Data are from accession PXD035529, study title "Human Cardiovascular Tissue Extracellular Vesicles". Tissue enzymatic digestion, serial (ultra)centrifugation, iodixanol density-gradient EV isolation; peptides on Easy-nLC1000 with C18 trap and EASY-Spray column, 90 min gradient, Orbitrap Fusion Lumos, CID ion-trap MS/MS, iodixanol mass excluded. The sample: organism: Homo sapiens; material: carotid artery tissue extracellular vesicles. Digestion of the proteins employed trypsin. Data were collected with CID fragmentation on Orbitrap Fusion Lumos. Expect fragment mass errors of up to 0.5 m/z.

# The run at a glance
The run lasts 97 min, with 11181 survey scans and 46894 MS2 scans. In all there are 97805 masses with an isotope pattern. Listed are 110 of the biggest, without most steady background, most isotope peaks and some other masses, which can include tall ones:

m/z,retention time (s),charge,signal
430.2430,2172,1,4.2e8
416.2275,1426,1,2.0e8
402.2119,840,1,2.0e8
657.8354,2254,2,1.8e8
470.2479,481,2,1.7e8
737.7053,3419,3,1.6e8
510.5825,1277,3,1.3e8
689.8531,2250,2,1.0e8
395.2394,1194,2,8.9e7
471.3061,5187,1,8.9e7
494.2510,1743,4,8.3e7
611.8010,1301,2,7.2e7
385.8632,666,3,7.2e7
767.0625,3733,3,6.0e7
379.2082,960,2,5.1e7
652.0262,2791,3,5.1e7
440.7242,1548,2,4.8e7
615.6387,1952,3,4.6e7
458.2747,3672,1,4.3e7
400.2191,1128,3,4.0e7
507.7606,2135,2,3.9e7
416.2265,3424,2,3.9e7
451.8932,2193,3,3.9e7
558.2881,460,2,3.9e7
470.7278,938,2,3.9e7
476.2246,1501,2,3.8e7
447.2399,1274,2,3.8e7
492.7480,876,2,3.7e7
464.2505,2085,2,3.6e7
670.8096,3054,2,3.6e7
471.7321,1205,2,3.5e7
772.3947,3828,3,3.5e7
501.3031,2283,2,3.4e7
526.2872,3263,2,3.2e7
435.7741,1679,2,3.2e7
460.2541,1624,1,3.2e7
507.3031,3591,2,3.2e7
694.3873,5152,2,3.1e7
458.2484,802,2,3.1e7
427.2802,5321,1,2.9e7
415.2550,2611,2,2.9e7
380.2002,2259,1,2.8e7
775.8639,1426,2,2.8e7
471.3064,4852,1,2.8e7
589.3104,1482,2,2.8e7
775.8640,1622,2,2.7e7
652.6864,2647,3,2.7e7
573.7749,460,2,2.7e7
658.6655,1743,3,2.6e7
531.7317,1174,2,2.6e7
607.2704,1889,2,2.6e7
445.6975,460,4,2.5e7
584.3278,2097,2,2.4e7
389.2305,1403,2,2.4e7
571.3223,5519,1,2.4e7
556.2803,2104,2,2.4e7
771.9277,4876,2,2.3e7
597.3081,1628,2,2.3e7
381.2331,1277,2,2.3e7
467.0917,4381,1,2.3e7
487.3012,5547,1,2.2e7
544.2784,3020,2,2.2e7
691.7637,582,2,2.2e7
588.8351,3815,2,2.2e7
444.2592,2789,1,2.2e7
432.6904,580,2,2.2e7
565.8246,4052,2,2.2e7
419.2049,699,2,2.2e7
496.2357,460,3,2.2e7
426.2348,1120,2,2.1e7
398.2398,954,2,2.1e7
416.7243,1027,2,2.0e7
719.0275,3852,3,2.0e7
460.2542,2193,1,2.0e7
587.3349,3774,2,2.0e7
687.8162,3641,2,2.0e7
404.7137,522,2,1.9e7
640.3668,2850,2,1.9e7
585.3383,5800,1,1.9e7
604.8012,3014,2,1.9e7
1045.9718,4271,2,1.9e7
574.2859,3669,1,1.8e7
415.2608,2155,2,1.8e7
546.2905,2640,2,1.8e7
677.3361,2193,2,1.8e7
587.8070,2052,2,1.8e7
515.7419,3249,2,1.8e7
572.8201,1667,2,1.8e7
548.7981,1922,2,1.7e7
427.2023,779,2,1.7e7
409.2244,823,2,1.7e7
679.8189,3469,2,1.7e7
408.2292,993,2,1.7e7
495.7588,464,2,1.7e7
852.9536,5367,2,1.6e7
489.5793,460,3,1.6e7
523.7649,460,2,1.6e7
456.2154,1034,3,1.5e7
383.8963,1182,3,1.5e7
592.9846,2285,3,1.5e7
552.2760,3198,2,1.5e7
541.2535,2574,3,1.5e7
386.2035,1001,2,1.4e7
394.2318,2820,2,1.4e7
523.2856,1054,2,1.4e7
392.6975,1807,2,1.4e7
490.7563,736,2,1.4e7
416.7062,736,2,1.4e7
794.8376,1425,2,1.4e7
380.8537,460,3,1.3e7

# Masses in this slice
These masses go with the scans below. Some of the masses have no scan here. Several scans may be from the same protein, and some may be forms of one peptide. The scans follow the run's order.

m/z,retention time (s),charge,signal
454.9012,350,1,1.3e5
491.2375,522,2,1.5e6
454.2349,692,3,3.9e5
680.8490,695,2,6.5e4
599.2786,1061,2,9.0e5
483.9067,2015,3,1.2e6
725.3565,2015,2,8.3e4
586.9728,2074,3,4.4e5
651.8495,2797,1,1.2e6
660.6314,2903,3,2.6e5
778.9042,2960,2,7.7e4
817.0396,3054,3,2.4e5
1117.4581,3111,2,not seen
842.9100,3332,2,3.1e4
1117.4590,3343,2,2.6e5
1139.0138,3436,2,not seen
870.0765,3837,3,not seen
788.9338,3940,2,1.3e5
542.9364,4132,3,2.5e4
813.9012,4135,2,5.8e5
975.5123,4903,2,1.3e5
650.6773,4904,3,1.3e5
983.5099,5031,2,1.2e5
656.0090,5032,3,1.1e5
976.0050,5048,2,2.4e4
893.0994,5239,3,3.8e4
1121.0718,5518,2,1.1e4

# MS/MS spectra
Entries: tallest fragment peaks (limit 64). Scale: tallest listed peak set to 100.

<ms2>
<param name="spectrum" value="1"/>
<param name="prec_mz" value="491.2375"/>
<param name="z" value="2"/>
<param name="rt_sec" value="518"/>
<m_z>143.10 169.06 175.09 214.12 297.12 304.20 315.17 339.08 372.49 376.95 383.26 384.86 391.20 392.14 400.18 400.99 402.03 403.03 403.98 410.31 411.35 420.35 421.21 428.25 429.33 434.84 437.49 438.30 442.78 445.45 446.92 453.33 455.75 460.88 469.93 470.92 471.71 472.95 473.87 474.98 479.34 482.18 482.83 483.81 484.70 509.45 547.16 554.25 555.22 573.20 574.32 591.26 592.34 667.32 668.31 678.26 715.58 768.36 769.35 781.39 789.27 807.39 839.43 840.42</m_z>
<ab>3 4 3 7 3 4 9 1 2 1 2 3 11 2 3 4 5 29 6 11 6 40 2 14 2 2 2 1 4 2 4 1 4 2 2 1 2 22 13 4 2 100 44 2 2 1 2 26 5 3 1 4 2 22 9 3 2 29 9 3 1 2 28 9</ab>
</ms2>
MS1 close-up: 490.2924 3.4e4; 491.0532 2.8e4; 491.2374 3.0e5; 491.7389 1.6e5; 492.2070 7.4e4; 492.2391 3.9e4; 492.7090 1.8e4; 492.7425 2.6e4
Identified fragments: 143.10 is b2, 175.09 is y1, 214.12 is b3, 297.12 is b4-H2O, 304.20 is y2, 315.17 is b4, 384.86 is y6++, 391.20 is y3, 392.14 is y3 isotope, 410.31 is b5-H2O, 420.35 is y7++, 428.25 is b5, 429.33 is b5 isotope, 455.75 is y8++, 482.18 is parent-H2O++, 554.25 is y4, 555.22 is y4 isotope, 573.20 is b6-H2O, 574.32 is b6-H2O isotope, 591.26 is b6, 667.32 is y5, 668.31 is y5 isotope, 678.26 is b7, 768.36 is y6, 769.35 is y6 isotope, 807.39 is b8, 839.43 is y7, 840.42 is y7 isotope
Sequences that fit:
  AAATLM[Dioxidation]SER	90%
From: Band 3 anion transport protein (SLC4A1, P02730)

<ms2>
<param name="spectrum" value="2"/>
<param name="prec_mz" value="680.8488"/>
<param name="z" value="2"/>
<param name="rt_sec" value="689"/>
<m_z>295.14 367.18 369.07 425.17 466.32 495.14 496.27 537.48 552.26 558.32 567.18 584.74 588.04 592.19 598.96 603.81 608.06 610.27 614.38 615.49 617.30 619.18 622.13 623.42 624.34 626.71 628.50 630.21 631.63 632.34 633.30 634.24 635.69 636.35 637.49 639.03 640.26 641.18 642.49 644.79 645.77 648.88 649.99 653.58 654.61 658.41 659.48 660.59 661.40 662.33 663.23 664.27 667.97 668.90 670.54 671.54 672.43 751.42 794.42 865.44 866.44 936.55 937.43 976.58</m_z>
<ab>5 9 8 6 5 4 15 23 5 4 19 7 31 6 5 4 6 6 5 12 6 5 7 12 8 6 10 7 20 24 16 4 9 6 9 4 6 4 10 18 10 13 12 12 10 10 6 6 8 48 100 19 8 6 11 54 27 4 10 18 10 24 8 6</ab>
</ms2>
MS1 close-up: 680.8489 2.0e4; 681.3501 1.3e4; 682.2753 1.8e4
Identified fragments: 367.18 is y3, 425.17 is b4, 466.32 is y4, 496.27 is b5, 537.48 is y10++, 567.18 is y5, 588.04 is y11++, 592.19 is b6-H2O, 610.27 is b6, 637.49 is y12++, 663.23 is b7-H2O, 671.54 is parent-H2O++, 751.42 is y7, 794.42 is b8, 865.44 is y8, 866.44 is y8 isotope, 936.55 is y9, 937.43 is y9 isotope, 976.58 is b10-H2O
Sequences that fit:
  SVTHANALTVM[Dioxidation]GK	90%
From: Band 3 anion transport protein (SLC4A1, P02730)

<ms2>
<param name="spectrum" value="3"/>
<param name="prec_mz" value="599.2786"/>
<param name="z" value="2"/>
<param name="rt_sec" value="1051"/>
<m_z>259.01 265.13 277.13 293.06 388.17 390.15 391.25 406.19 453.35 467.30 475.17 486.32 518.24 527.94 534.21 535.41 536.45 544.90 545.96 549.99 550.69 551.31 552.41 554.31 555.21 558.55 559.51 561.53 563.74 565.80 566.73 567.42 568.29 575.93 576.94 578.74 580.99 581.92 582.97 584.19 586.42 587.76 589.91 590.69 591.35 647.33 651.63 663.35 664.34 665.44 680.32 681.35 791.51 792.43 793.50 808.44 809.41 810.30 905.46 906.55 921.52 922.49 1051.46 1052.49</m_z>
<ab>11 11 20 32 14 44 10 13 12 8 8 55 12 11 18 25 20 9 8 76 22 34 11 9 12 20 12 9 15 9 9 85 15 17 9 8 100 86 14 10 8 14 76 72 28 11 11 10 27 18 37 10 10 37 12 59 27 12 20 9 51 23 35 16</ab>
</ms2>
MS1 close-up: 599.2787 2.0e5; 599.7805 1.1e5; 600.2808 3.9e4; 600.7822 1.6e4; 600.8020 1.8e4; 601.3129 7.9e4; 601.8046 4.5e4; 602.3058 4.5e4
Identified fragments: 259.01 is b2-H2O, 277.13 is b2, 388.17 is y3, 390.15 is b3, 391.25 is b3 isotope, 518.24 is b4, 551.31 is y4, 552.41 is y4 isotope, 647.33 is b5, 663.35 is y5-NH3, 680.32 is y5, 681.35 is y5 isotope, 808.44 is y6, 809.41 is y6 isotope, 921.52 is y7, 922.49 is y7 isotope, 1051.46 is b8, 1052.49 is b8 isotope
Sequences that fit:
  M[Oxidation]ELQEM[Dioxidation]QLK	85%
From: Tropomyosin beta chain (TPM2, P07951) (or a close relative)

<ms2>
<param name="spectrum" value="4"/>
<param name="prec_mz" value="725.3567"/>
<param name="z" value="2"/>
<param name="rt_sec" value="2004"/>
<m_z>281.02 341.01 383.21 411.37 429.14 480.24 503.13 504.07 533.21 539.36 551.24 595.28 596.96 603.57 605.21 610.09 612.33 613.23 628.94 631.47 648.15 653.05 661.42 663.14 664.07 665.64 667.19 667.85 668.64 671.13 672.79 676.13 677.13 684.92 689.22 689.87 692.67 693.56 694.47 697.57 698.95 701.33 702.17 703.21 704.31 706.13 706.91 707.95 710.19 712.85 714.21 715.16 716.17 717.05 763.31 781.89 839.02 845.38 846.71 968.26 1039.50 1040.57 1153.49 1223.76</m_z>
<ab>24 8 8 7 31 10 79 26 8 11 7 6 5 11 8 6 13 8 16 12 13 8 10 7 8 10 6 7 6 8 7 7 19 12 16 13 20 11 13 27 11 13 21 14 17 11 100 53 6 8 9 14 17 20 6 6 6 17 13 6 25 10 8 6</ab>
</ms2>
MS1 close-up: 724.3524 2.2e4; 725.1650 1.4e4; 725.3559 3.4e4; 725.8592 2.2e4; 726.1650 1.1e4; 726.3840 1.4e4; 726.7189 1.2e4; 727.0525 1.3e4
Identified fragments: 383.21 is a4, 411.37 is b4, 612.33 is y11++, 701.33 is y5, 845.38 is y7, 1039.50 is y9, 1040.57 is y9 isotope, 1223.76 is y11
Sequences that fit:
  IIALGHSGFEM[Dioxidation]DK	80%
From: 5'-nucleotidase (NT5E, P21589), if the peptide is right

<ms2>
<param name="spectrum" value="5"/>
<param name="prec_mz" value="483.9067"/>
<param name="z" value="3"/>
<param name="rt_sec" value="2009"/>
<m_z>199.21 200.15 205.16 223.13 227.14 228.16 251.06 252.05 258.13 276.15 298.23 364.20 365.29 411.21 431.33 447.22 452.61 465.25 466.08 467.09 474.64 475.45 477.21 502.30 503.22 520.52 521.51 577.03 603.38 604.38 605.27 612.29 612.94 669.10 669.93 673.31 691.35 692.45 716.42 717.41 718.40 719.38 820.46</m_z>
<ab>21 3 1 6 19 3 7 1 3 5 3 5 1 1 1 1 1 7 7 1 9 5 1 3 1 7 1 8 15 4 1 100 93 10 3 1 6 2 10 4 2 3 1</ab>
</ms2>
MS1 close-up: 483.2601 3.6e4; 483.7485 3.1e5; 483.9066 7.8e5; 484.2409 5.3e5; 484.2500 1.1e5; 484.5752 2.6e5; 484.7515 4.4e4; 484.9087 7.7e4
Identified fragments: 199.21 is a2, 227.14 is b2, 298.23 is b3, 520.52 is y9++, 577.03 is y10++, 603.38 is y11-H2O++, 612.29 is y11++, 669.10 is y12++
Sequences that fit:
  IIALGHSGFEM[Dioxidation]DK	80%
From: 5'-nucleotidase (NT5E, P21589), if the peptide is right

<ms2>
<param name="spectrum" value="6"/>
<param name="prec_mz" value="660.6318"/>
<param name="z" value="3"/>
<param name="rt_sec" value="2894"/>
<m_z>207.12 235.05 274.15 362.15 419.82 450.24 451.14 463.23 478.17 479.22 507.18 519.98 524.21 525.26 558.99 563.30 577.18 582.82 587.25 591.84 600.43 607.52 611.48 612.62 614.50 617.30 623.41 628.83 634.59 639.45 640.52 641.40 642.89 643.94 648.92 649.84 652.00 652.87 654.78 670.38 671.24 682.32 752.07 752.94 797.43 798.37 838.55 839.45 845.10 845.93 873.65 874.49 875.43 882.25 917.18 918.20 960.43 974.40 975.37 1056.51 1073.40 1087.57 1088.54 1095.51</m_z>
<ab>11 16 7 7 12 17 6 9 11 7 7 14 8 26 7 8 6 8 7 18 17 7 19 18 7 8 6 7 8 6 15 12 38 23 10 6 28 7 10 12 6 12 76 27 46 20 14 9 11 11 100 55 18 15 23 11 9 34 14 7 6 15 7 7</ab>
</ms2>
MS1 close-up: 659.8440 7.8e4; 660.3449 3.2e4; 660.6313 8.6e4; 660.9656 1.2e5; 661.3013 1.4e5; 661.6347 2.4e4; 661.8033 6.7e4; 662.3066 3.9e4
Identified fragments: 207.12 is a2, 235.05 is b2, 274.15 is b3-H2O, 419.82 is y8++, 450.24 is a4, 463.23 is y9++, 478.17 is b4, 519.98 is y10++, 582.82 is y16+++, 623.41 is b5-H2O, 654.78 is parent-H2O+++, 670.38 is y6 or y13++, 752.07 is y14++, 838.55 is y8, 839.45 is y8 isotope, 845.10 is y15++, 873.65 is y16++, 882.25 is b16++, 917.18 is y17++
Sequences that fit:
  FSGWYDADLSPAGHEEAK	99%
From: Phosphoglycerate mutase 1 (PGAM1, P18669)

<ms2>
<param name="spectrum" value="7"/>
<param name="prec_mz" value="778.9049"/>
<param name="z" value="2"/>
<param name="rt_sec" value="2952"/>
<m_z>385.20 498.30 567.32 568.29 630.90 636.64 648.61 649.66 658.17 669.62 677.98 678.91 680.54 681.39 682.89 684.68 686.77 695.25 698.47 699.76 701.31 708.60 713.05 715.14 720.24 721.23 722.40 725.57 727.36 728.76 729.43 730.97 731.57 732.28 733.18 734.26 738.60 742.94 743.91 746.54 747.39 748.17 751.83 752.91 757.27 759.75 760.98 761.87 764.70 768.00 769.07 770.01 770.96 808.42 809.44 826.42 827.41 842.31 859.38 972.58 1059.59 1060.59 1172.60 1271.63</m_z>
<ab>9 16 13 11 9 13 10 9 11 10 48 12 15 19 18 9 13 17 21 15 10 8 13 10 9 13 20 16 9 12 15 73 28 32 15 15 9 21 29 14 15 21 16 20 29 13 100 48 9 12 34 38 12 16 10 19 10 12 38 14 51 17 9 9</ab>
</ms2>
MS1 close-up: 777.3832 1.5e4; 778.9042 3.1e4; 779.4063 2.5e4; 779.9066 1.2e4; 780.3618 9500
Identified fragments: -
Sequences that fit: unidentified

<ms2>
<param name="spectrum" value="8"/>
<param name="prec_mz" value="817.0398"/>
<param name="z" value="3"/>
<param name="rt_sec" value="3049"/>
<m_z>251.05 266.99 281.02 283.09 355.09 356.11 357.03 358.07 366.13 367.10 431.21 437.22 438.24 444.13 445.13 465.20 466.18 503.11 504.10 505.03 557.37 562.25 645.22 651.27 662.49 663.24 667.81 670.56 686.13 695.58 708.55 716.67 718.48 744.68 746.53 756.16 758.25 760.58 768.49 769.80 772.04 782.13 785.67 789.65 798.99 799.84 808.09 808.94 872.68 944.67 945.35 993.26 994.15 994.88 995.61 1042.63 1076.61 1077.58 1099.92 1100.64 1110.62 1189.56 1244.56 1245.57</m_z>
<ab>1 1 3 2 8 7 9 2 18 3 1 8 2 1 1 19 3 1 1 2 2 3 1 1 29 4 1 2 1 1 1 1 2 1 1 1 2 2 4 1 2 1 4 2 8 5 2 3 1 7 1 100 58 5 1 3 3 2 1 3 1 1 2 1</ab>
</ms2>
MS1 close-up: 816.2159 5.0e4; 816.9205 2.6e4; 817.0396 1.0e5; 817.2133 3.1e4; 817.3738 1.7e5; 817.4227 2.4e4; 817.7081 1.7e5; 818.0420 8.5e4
Identified fragments: 366.13 is b3, 367.10 is b3 isotope, 437.22 is a4, 465.20 is b4, 466.18 is b4 isotope, 562.25 is b5, 662.49 is b12-H2O++ or y17+++, 798.99 is y13++, 944.67 is y16++, 993.26 is y17++, 994.88 is b17++, 1042.63 is y18++
Sequences that fit:
  SYDVPPPPM[Oxidation]EPDH[Oxidation]PFYSNISK	10%
  SYDVPPPPM[Oxidation]EP[Oxidation]DHPFYSNISK	10%
  SYDVPPPPM[Oxidation]EPDHP[Oxidation]FYSNISK	5%
From: Phosphoglycerate mutase 1 (PGAM1, P18669) (or a close relative), if the peptide is right

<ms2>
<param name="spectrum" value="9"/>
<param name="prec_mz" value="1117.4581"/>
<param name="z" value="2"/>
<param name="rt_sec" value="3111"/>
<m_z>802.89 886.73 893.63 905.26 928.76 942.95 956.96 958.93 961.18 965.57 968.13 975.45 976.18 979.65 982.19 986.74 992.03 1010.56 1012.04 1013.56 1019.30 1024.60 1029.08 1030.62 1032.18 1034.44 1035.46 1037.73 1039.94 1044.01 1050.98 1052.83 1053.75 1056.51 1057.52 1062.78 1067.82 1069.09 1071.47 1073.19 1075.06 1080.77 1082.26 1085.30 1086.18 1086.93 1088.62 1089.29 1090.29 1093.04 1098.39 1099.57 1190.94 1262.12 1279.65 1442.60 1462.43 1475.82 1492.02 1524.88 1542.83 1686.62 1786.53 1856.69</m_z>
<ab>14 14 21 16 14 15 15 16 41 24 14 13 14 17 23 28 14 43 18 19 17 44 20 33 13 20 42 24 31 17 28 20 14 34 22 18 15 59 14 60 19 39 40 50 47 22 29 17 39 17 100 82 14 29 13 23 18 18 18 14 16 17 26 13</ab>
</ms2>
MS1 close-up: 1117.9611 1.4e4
Identified fragments: 1010.56 is b17++, 1035.46 is b9, 1082.26 is y18++, 1279.65 is b11, 1442.60 is b12, 1686.62 is b14, 1856.69 is b16
Sequences that fit:
  ATFDEEEGRDEYDEVAM[Dioxidation]PV	40%
From: Band 3 anion transport protein (SLC4A1, P02730), if the peptide is right

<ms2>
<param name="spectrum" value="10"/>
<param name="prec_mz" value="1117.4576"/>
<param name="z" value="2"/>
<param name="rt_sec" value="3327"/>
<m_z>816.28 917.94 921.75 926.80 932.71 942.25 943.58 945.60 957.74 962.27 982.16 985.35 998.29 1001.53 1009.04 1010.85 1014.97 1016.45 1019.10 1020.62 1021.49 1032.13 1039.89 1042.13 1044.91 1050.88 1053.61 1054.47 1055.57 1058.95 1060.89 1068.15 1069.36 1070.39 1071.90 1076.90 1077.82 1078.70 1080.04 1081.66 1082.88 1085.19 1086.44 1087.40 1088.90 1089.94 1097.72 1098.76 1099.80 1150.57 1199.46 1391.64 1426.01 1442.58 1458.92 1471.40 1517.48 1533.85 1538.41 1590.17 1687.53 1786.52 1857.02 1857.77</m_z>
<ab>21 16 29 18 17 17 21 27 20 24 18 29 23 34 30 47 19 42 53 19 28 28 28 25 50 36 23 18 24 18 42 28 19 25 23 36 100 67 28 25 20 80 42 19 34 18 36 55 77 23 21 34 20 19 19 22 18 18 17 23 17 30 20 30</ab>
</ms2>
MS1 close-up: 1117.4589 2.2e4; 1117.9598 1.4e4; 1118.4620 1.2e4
Identified fragments: 1150.57 is b10, 1199.46 is y10, 1442.58 is b12
Sequences that fit:
  ATFDEEEGRDEYDEVAM[Dioxidation]PV	40%
From: Band 3 anion transport protein (SLC4A1, P02730), if the peptide is right

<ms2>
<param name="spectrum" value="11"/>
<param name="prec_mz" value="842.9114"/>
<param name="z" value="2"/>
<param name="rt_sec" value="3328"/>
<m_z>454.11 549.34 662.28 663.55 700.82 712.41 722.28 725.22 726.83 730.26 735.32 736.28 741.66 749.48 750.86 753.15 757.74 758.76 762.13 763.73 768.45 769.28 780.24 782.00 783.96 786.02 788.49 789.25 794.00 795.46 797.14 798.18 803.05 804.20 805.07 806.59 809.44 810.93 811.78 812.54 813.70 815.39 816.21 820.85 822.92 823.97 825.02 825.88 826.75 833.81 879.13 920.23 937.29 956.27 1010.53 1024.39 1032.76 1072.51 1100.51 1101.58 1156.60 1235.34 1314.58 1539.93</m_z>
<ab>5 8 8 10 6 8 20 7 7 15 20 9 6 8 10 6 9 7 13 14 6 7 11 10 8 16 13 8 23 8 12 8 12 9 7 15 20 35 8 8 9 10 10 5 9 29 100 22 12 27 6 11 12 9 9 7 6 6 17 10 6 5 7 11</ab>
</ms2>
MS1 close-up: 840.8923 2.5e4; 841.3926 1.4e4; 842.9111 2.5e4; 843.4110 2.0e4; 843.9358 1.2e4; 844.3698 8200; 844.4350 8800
Identified fragments: 454.11 is b4-H2O, 662.28 is y6, 730.26 is b6-H2O, 809.44 is y7, 833.81 is parent-H2O++, 937.29 is y8, 1100.51 is y9, 1101.58 is y9 isotope, 1314.58 is y11
Sequences that fit:
  EIQTLM[Dioxidation]QFGDTEIK	40%
From: Heat shock 70 kDa protein 12A (HSPA12A, O43301), if the peptide is right

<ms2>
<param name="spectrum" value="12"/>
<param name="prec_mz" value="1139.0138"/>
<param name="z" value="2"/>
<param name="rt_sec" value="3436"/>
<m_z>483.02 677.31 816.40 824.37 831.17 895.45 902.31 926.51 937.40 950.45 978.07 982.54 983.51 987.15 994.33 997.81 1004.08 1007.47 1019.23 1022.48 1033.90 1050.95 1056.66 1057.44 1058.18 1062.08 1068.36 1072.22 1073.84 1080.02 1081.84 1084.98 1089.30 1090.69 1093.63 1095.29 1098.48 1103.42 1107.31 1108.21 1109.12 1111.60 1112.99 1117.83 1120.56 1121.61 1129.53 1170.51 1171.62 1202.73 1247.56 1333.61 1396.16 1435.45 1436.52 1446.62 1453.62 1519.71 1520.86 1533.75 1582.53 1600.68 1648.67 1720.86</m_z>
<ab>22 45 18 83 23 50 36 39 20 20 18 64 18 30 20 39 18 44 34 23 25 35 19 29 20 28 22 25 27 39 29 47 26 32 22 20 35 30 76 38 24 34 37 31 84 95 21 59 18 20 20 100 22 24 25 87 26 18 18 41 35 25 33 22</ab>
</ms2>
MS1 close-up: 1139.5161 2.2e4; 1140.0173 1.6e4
Identified fragments: 677.31 is y6, 824.37 is y7, 831.17 is b8, 895.45 is y8, 982.54 is y9, 983.51 is y9 isotope, 1107.31 is b10, 1108.21 is b10 isotope, 1170.51 is y11, 1171.62 is y11 isotope, 1333.61 is y12, 1436.52 is b14-NH3, 1446.62 is y13, 1453.62 is b14, 1533.75 is y14, 1600.68 is b15, 1648.67 is y15
Sequences that fit:
  DLNSQADSLM[Dioxidation]TSSAFDTSQVK	90%
From: Spectrin alpha chain, non-erythrocytic 1 (SPTAN1, Q13813)

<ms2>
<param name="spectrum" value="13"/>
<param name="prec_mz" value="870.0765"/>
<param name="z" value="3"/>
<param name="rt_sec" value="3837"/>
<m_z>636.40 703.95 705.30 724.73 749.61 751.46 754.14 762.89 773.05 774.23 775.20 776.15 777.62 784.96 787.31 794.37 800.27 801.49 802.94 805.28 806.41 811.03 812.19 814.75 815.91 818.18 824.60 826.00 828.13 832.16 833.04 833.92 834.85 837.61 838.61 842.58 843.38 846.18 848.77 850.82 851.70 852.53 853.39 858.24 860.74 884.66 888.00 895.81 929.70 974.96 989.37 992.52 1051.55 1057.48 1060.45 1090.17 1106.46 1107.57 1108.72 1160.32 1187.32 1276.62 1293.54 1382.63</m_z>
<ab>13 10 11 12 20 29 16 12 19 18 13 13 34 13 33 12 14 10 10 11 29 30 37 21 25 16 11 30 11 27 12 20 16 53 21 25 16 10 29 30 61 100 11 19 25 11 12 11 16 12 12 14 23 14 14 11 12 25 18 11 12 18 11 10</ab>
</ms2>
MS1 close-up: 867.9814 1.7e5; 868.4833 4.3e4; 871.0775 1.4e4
Identified fragments: 636.40 is y5, 751.46 is y6 or b13++, 811.03 is y13++, 929.70 is b16++, 992.52 is y8, 1107.57 is y9 or b19++, 1293.54 is y10
Sequences that fit:
  YTEHSTVGLAQQWDQLDQLGM[Dioxidation]R	35%
From: Spectrin alpha chain, non-erythrocytic 1 (SPTAN1, Q13813), if the peptide is right

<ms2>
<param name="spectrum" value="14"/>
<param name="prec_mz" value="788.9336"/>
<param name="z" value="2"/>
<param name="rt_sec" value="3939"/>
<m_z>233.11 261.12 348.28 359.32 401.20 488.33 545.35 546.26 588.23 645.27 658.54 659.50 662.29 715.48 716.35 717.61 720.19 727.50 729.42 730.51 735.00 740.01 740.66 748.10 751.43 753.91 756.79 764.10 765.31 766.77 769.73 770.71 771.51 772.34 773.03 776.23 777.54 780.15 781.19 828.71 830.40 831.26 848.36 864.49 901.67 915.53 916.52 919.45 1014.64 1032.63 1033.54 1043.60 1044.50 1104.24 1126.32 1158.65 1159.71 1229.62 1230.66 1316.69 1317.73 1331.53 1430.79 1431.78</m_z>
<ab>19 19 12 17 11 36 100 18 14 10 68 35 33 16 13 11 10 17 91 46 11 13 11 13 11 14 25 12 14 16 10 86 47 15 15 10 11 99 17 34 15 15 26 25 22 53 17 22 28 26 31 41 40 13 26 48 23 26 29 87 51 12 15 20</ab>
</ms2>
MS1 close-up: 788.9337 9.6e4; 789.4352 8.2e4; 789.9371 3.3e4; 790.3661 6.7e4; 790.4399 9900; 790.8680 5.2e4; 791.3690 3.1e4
Identified fragments: 233.11 is a2, 261.12 is b2, 348.28 is b3, 359.32 is y3, 401.20 is b4-H2O, 488.33 is y4, 545.35 is y5, 546.26 is y5 isotope, 645.27 is b6-NH3, 658.54 is y6, 659.50 is y6 isotope, 662.29 is b6, 715.48 is y14++, 729.42 is y7, 730.51 is y7 isotope, 780.15 is parent-H2O++, 830.40 is b8-H2O, 848.36 is b8, 915.53 is y9, 916.52 is y9 isotope, 919.45 is b9, 1032.63 is b10, 1043.60 is y10, 1158.65 is y11, 1159.71 is y11 isotope, 1229.62 is y12, 1316.69 is y13, 1317.73 is y13 isotope, 1331.53 is b13, 1430.79 is b14
Sequences that fit:
  FISADQSVALGELVK	99%
From: Heat shock 70 kDa protein 12A (HSPA12A, O43301)

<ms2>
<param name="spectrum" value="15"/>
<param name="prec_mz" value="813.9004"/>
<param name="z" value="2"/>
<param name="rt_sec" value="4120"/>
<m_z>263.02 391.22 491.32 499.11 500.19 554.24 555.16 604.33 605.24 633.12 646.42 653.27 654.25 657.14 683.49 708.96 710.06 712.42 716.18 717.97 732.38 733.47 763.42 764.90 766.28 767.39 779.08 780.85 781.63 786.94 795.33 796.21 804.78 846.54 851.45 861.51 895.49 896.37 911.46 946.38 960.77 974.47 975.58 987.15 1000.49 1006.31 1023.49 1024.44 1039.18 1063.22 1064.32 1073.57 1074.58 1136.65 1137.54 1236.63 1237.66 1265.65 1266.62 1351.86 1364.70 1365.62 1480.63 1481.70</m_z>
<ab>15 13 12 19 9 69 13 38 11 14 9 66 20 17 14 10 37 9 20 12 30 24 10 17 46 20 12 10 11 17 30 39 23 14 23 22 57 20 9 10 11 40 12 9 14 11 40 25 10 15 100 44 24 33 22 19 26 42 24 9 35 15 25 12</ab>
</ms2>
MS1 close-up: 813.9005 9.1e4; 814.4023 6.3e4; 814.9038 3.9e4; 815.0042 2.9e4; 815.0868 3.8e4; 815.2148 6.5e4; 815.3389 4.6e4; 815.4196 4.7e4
Identified fragments: 263.02 is b2, 391.22 is y3, 491.32 is b4, 554.24 is y4, 555.16 is y4 isotope, 604.33 is b5, 605.24 is b5 isotope, 653.27 is y5, 654.25 is y5 isotope, 732.38 is b6, 766.28 is y6, 767.39 is y6 isotope, 804.78 is parent-H2O++, 861.51 is b7, 895.49 is y7, 896.37 is y7 isotope, 974.47 is b8, 975.58 is b8 isotope, 1023.49 is y8, 1024.44 is y8 isotope, 1073.57 is b9, 1074.58 is b9 isotope, 1136.65 is y9, 1137.54 is y9 isotope, 1236.63 is b10, 1265.65 is y10, 1266.62 is y10 isotope, 1364.70 is y11, 1365.62 is y11 isotope, 1480.63 is b12, 1481.70 is b12 isotope
Sequences that fit:
  VYVELQELVM[Dioxidation]DEK	90%
From: Band 3 anion transport protein (SLC4A1, P02730)

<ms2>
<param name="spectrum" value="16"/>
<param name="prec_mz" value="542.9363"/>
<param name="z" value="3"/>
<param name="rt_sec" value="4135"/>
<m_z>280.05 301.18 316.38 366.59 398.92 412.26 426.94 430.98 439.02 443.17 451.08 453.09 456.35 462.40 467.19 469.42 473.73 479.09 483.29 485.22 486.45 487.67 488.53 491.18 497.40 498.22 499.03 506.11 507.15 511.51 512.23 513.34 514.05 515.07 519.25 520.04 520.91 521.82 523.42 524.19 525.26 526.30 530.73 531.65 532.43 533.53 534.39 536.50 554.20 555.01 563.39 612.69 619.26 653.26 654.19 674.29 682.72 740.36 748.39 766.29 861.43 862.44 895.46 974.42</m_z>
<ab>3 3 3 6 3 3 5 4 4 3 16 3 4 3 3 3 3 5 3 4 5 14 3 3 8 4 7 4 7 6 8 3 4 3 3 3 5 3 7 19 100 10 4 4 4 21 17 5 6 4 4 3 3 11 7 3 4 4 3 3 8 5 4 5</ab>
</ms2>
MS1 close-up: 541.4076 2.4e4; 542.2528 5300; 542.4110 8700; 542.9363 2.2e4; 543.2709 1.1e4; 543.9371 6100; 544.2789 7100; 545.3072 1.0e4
Identified fragments: 487.67 is b8++, 491.18 is b4, 554.20 is y4, 653.26 is y5, 766.29 is y6, 861.43 is b7, 862.44 is b7 isotope, 895.46 is y7, 974.42 is b8
Sequences that fit:
  VYVELQELVM[Dioxidation]DEK	40%
From: Band 3 anion transport protein (SLC4A1, P02730), if the peptide is right

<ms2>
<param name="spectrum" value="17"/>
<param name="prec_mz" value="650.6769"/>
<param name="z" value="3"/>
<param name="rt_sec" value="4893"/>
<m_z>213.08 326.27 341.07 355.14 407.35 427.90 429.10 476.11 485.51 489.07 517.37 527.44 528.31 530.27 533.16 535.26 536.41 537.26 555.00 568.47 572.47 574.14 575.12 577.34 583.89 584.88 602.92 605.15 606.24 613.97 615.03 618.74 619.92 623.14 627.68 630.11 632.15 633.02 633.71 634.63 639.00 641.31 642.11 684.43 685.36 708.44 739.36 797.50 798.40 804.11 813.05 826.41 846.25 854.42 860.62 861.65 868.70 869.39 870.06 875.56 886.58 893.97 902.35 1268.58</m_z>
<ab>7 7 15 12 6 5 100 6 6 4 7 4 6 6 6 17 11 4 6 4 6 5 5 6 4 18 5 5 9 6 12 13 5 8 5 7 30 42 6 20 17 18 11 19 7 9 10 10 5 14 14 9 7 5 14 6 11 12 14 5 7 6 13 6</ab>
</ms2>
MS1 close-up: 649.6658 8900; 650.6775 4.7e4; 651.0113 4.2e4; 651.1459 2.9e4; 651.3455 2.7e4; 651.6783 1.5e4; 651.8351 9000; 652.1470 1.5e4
Identified fragments: 213.08 is b2, 326.27 is b3, 407.35 is y3, 427.90 is y7++, 517.37 is y4-H2O, 535.26 is y4, 577.34 is y11++, 606.24 is b12++, 684.43 is b6, 685.36 is b6 isotope, 708.44 is b14++, 739.36 is y6, 797.50 is b7, 798.40 is b7 isotope, 804.11 is y15-H2O++, 813.05 is y15++, 854.42 is y7, 860.62 is y16-H2O++, 869.39 is y16++, 902.35 is b17++, 1268.58 is b13
Sequences that fit:
  VILPNFLANGGDGFQM[Oxidation]IK	99%
From: 5'-nucleotidase (NT5E, P21589)

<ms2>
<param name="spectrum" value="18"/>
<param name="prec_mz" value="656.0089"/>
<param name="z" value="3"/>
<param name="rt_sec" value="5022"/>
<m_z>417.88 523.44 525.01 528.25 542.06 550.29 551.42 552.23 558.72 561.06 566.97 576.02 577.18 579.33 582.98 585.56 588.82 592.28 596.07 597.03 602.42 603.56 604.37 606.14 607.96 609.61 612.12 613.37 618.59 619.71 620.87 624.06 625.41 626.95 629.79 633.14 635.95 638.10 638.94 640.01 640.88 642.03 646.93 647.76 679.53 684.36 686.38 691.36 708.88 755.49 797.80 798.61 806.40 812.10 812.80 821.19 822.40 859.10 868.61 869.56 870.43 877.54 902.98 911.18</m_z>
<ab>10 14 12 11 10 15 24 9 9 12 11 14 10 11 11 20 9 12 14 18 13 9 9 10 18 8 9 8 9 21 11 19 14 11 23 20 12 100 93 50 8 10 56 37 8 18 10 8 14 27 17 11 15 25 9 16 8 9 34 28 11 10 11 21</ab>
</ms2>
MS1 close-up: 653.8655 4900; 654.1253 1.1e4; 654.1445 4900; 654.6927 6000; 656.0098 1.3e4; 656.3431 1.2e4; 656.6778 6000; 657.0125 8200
Identified fragments: 551.42 is y4, 552.23 is y4 isotope, 585.56 is y11++, 642.03 is y12++, 755.49 is y6, 821.19 is y15++, 868.61 is b8, 877.54 is y16++
Sequences that fit:
  VILPNFLANGGDGFQM[Dioxidation]IK	40%
From: 5'-nucleotidase (NT5E, P21589), if the peptide is right

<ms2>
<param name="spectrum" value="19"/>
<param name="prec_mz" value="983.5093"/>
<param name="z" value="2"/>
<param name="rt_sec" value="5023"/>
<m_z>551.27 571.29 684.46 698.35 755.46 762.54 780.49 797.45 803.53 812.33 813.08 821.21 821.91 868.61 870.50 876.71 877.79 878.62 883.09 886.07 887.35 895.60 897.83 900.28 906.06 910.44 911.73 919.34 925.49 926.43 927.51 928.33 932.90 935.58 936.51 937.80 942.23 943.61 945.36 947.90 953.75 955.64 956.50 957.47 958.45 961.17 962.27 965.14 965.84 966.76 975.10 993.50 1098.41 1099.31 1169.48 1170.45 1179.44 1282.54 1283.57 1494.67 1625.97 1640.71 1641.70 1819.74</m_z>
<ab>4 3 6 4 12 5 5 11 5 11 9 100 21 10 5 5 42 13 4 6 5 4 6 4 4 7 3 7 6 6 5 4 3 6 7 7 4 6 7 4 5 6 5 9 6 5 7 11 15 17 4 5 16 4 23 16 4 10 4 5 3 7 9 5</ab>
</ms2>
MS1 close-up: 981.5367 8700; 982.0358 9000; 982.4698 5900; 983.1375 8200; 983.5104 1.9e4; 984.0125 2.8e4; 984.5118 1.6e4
Against scan 17, this peptide measures about 16.00 Da heavier. The peaks in common include scan 17's b6 and b7. Moved by the same mass, divided by the ion's charge: that scan's y4 to 551.27, y6 to 755.46, y7 to 870.50, y15++ to 821.21, y16++ to 877.79.
Identified fragments: 551.27 is y4, 684.46 is b6, 698.35 is y5, 755.46 is y6, 780.49 is b7-NH3, 797.45 is b7, 812.33 is y15-H2O++ or y15-NH3++, 821.21 is y15++, 868.61 is b8 or y16-H2O++, 870.50 is y7, 877.79 is y16++, 910.44 is y8-NH3, 1098.41 is y10, 1099.31 is y10 isotope, 1169.48 is y11, 1170.45 is y11 isotope, 1282.54 is y12, 1283.57 is y12 isotope, 1640.71 is y15, 1641.70 is y15 isotope, 1819.74 is b17
Sequences that fit:
  VILPNFLANGGDGFQM[Dioxidation]IK	85%
From: 5'-nucleotidase (NT5E, P21589)

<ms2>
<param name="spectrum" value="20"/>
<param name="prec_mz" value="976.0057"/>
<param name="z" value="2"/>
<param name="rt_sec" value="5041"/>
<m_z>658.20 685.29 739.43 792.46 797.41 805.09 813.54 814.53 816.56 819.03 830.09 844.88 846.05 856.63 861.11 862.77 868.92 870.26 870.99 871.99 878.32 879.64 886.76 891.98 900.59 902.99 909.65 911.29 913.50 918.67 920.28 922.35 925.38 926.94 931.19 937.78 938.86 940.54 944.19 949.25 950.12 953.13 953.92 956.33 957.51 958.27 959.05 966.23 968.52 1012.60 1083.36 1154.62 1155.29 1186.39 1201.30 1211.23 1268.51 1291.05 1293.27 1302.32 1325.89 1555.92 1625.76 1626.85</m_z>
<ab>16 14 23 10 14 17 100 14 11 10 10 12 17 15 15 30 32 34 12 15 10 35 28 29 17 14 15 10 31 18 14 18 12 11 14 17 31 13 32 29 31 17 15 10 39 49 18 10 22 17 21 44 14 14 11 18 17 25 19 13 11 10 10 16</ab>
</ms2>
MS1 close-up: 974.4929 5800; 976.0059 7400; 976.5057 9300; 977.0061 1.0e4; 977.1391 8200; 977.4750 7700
Identified fragments: 739.43 is y6, 797.41 is b7, 813.54 is y15++, 870.26 is y16++, 968.52 is y9, 1012.60 is a10, 1154.62 is y11, 1625.76 is y15
Sequences that fit:
  VILPNFLAN[Deamidated]GGDGFQM[Oxidation]IK	35%
From: 5'-nucleotidase (NT5E, P21589), if the peptide is right

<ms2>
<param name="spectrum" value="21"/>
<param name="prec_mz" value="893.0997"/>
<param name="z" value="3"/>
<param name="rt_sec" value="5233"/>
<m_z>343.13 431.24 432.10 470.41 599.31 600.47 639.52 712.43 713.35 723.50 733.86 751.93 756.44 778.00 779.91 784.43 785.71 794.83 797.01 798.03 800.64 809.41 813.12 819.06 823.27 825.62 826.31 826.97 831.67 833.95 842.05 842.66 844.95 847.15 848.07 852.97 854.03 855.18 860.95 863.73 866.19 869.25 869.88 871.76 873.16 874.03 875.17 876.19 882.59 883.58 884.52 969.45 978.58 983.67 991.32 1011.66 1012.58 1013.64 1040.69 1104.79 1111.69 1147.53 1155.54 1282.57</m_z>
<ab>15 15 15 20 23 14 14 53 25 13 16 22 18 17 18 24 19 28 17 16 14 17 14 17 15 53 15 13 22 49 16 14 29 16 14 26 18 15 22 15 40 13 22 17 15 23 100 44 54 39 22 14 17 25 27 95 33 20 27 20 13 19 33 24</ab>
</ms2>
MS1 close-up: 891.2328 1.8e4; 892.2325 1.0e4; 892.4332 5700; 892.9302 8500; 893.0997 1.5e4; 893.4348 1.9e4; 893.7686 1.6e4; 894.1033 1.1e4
Identified fragments: -
Sequences that fit: unidentified

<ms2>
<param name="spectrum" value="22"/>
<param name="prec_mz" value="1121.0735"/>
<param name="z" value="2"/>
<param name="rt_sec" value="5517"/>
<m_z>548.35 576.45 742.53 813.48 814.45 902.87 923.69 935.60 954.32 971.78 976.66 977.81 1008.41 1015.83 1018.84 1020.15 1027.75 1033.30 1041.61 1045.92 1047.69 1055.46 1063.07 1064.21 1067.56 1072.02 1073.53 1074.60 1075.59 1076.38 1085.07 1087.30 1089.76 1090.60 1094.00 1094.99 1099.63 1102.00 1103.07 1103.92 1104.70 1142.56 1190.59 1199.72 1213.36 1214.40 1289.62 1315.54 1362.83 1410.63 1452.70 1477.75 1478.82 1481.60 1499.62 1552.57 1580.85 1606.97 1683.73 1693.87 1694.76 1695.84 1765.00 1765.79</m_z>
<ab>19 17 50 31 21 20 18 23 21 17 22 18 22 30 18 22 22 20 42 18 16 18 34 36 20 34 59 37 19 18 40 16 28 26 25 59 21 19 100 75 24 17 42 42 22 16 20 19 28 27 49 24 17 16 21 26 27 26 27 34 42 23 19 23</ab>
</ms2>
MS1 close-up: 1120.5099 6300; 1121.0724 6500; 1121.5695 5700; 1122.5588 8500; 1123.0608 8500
Identified fragments: 548.35 is b5, 742.53 is y7, 813.48 is y8, 814.45 is y8 isotope, 923.69 is y18-H2O++, 1027.75 is y10, 1142.56 is y11, 1199.72 is y12, 1315.54 is b12, 1362.83 is y13, 1410.63 is b13-H2O, 1477.75 is y14, 1478.82 is y14 isotope, 1481.60 is b14-H2O, 1499.62 is b14, 1606.97 is y15, 1683.73 is b16, 1693.87 is y16, 1694.76 is y16 isotope, 1765.00 is y17
Sequences that fit:
  M[Dioxidation]TLVASEDYGDTLAAIQGLLK	80%
From: Spectrin alpha chain, non-erythrocytic 1 (SPTAN1, Q13813), if the peptide is right

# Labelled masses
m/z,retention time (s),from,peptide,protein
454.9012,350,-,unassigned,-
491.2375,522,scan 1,AAATLM[Dioxidation]SER,SLC4A1
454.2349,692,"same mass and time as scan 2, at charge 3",SVTHANALTVM[Dioxidation]GK,SLC4A1
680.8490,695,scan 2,SVTHANALTVM[Dioxidation]GK,SLC4A1
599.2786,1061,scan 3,M[Oxidation]ELQEM[Dioxidation]QLK,TPM2 (or a close relative)
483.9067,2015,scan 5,IIALGHSGFEM[Dioxidation]DK (uncertain),"NT5E, if the peptide is right"
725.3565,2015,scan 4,IIALGHSGFEM[Dioxidation]DK (uncertain),"NT5E, if the peptide is right"
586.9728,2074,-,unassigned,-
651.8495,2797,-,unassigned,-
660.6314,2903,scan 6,FSGWYDADLSPAGHEEAK,PGAM1
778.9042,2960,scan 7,unassigned,-
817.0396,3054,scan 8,SYDVPPPPM[Oxidation]EPDH[Oxidation]PFYSNISK (only a guess),"PGAM1 (or a close relative), if the peptide is right"
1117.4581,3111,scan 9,ATFDEEEGRDEYDEVAM[Dioxidation]PV (only a guess),"SLC4A1, if the peptide is right"
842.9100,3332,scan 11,EIQTLM[Dioxidation]QFGDTEIK (only a guess),"HSPA12A, if the peptide is right"
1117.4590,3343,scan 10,ATFDEEEGRDEYDEVAM[Dioxidation]PV (only a guess),"SLC4A1, if the peptide is right"
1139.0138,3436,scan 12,DLNSQADSLM[Dioxidation]TSSAFDTSQVK,SPTAN1
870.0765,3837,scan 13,YTEHSTVGLAQQWDQLDQLGM[Dioxidation]R (only a guess),"SPTAN1, if the peptide is right"
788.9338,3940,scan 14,FISADQSVALGELVK,HSPA12A
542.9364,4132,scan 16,VYVELQELVM[Dioxidation]DEK (only a guess),"SLC4A1, if the peptide is right"
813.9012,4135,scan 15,VYVELQELVM[Dioxidation]DEK,SLC4A1
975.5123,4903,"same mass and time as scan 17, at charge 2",VILPNFLANGGDGFQM[Oxidation]IK,NT5E
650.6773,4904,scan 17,VILPNFLANGGDGFQM[Oxidation]IK,NT5E
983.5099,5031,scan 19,VILPNFLANGGDGFQM[Dioxidation]IK,NT5E
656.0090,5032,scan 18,VILPNFLANGGDGFQM[Dioxidation]IK (only a guess),"NT5E, if the peptide is right"
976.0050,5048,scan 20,VILPNFLAN[Deamidated]GGDGFQM[Oxidation]IK (only a guess),"NT5E, if the peptide is right"
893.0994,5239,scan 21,unassigned,-
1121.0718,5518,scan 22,M[Dioxidation]TLVASEDYGDTLAAIQGLLK (uncertain),"SPTAN1, if the peptide is right"

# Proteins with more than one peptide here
- Scans 1, 2 and 15: 3 peptides of Band 3 anion transport protein (SLC4A1, P02730). These scans cover residues 57-69, 284-292 and 731-743 of its 911 residues. Scans 9, 10 and 16 may belong here too.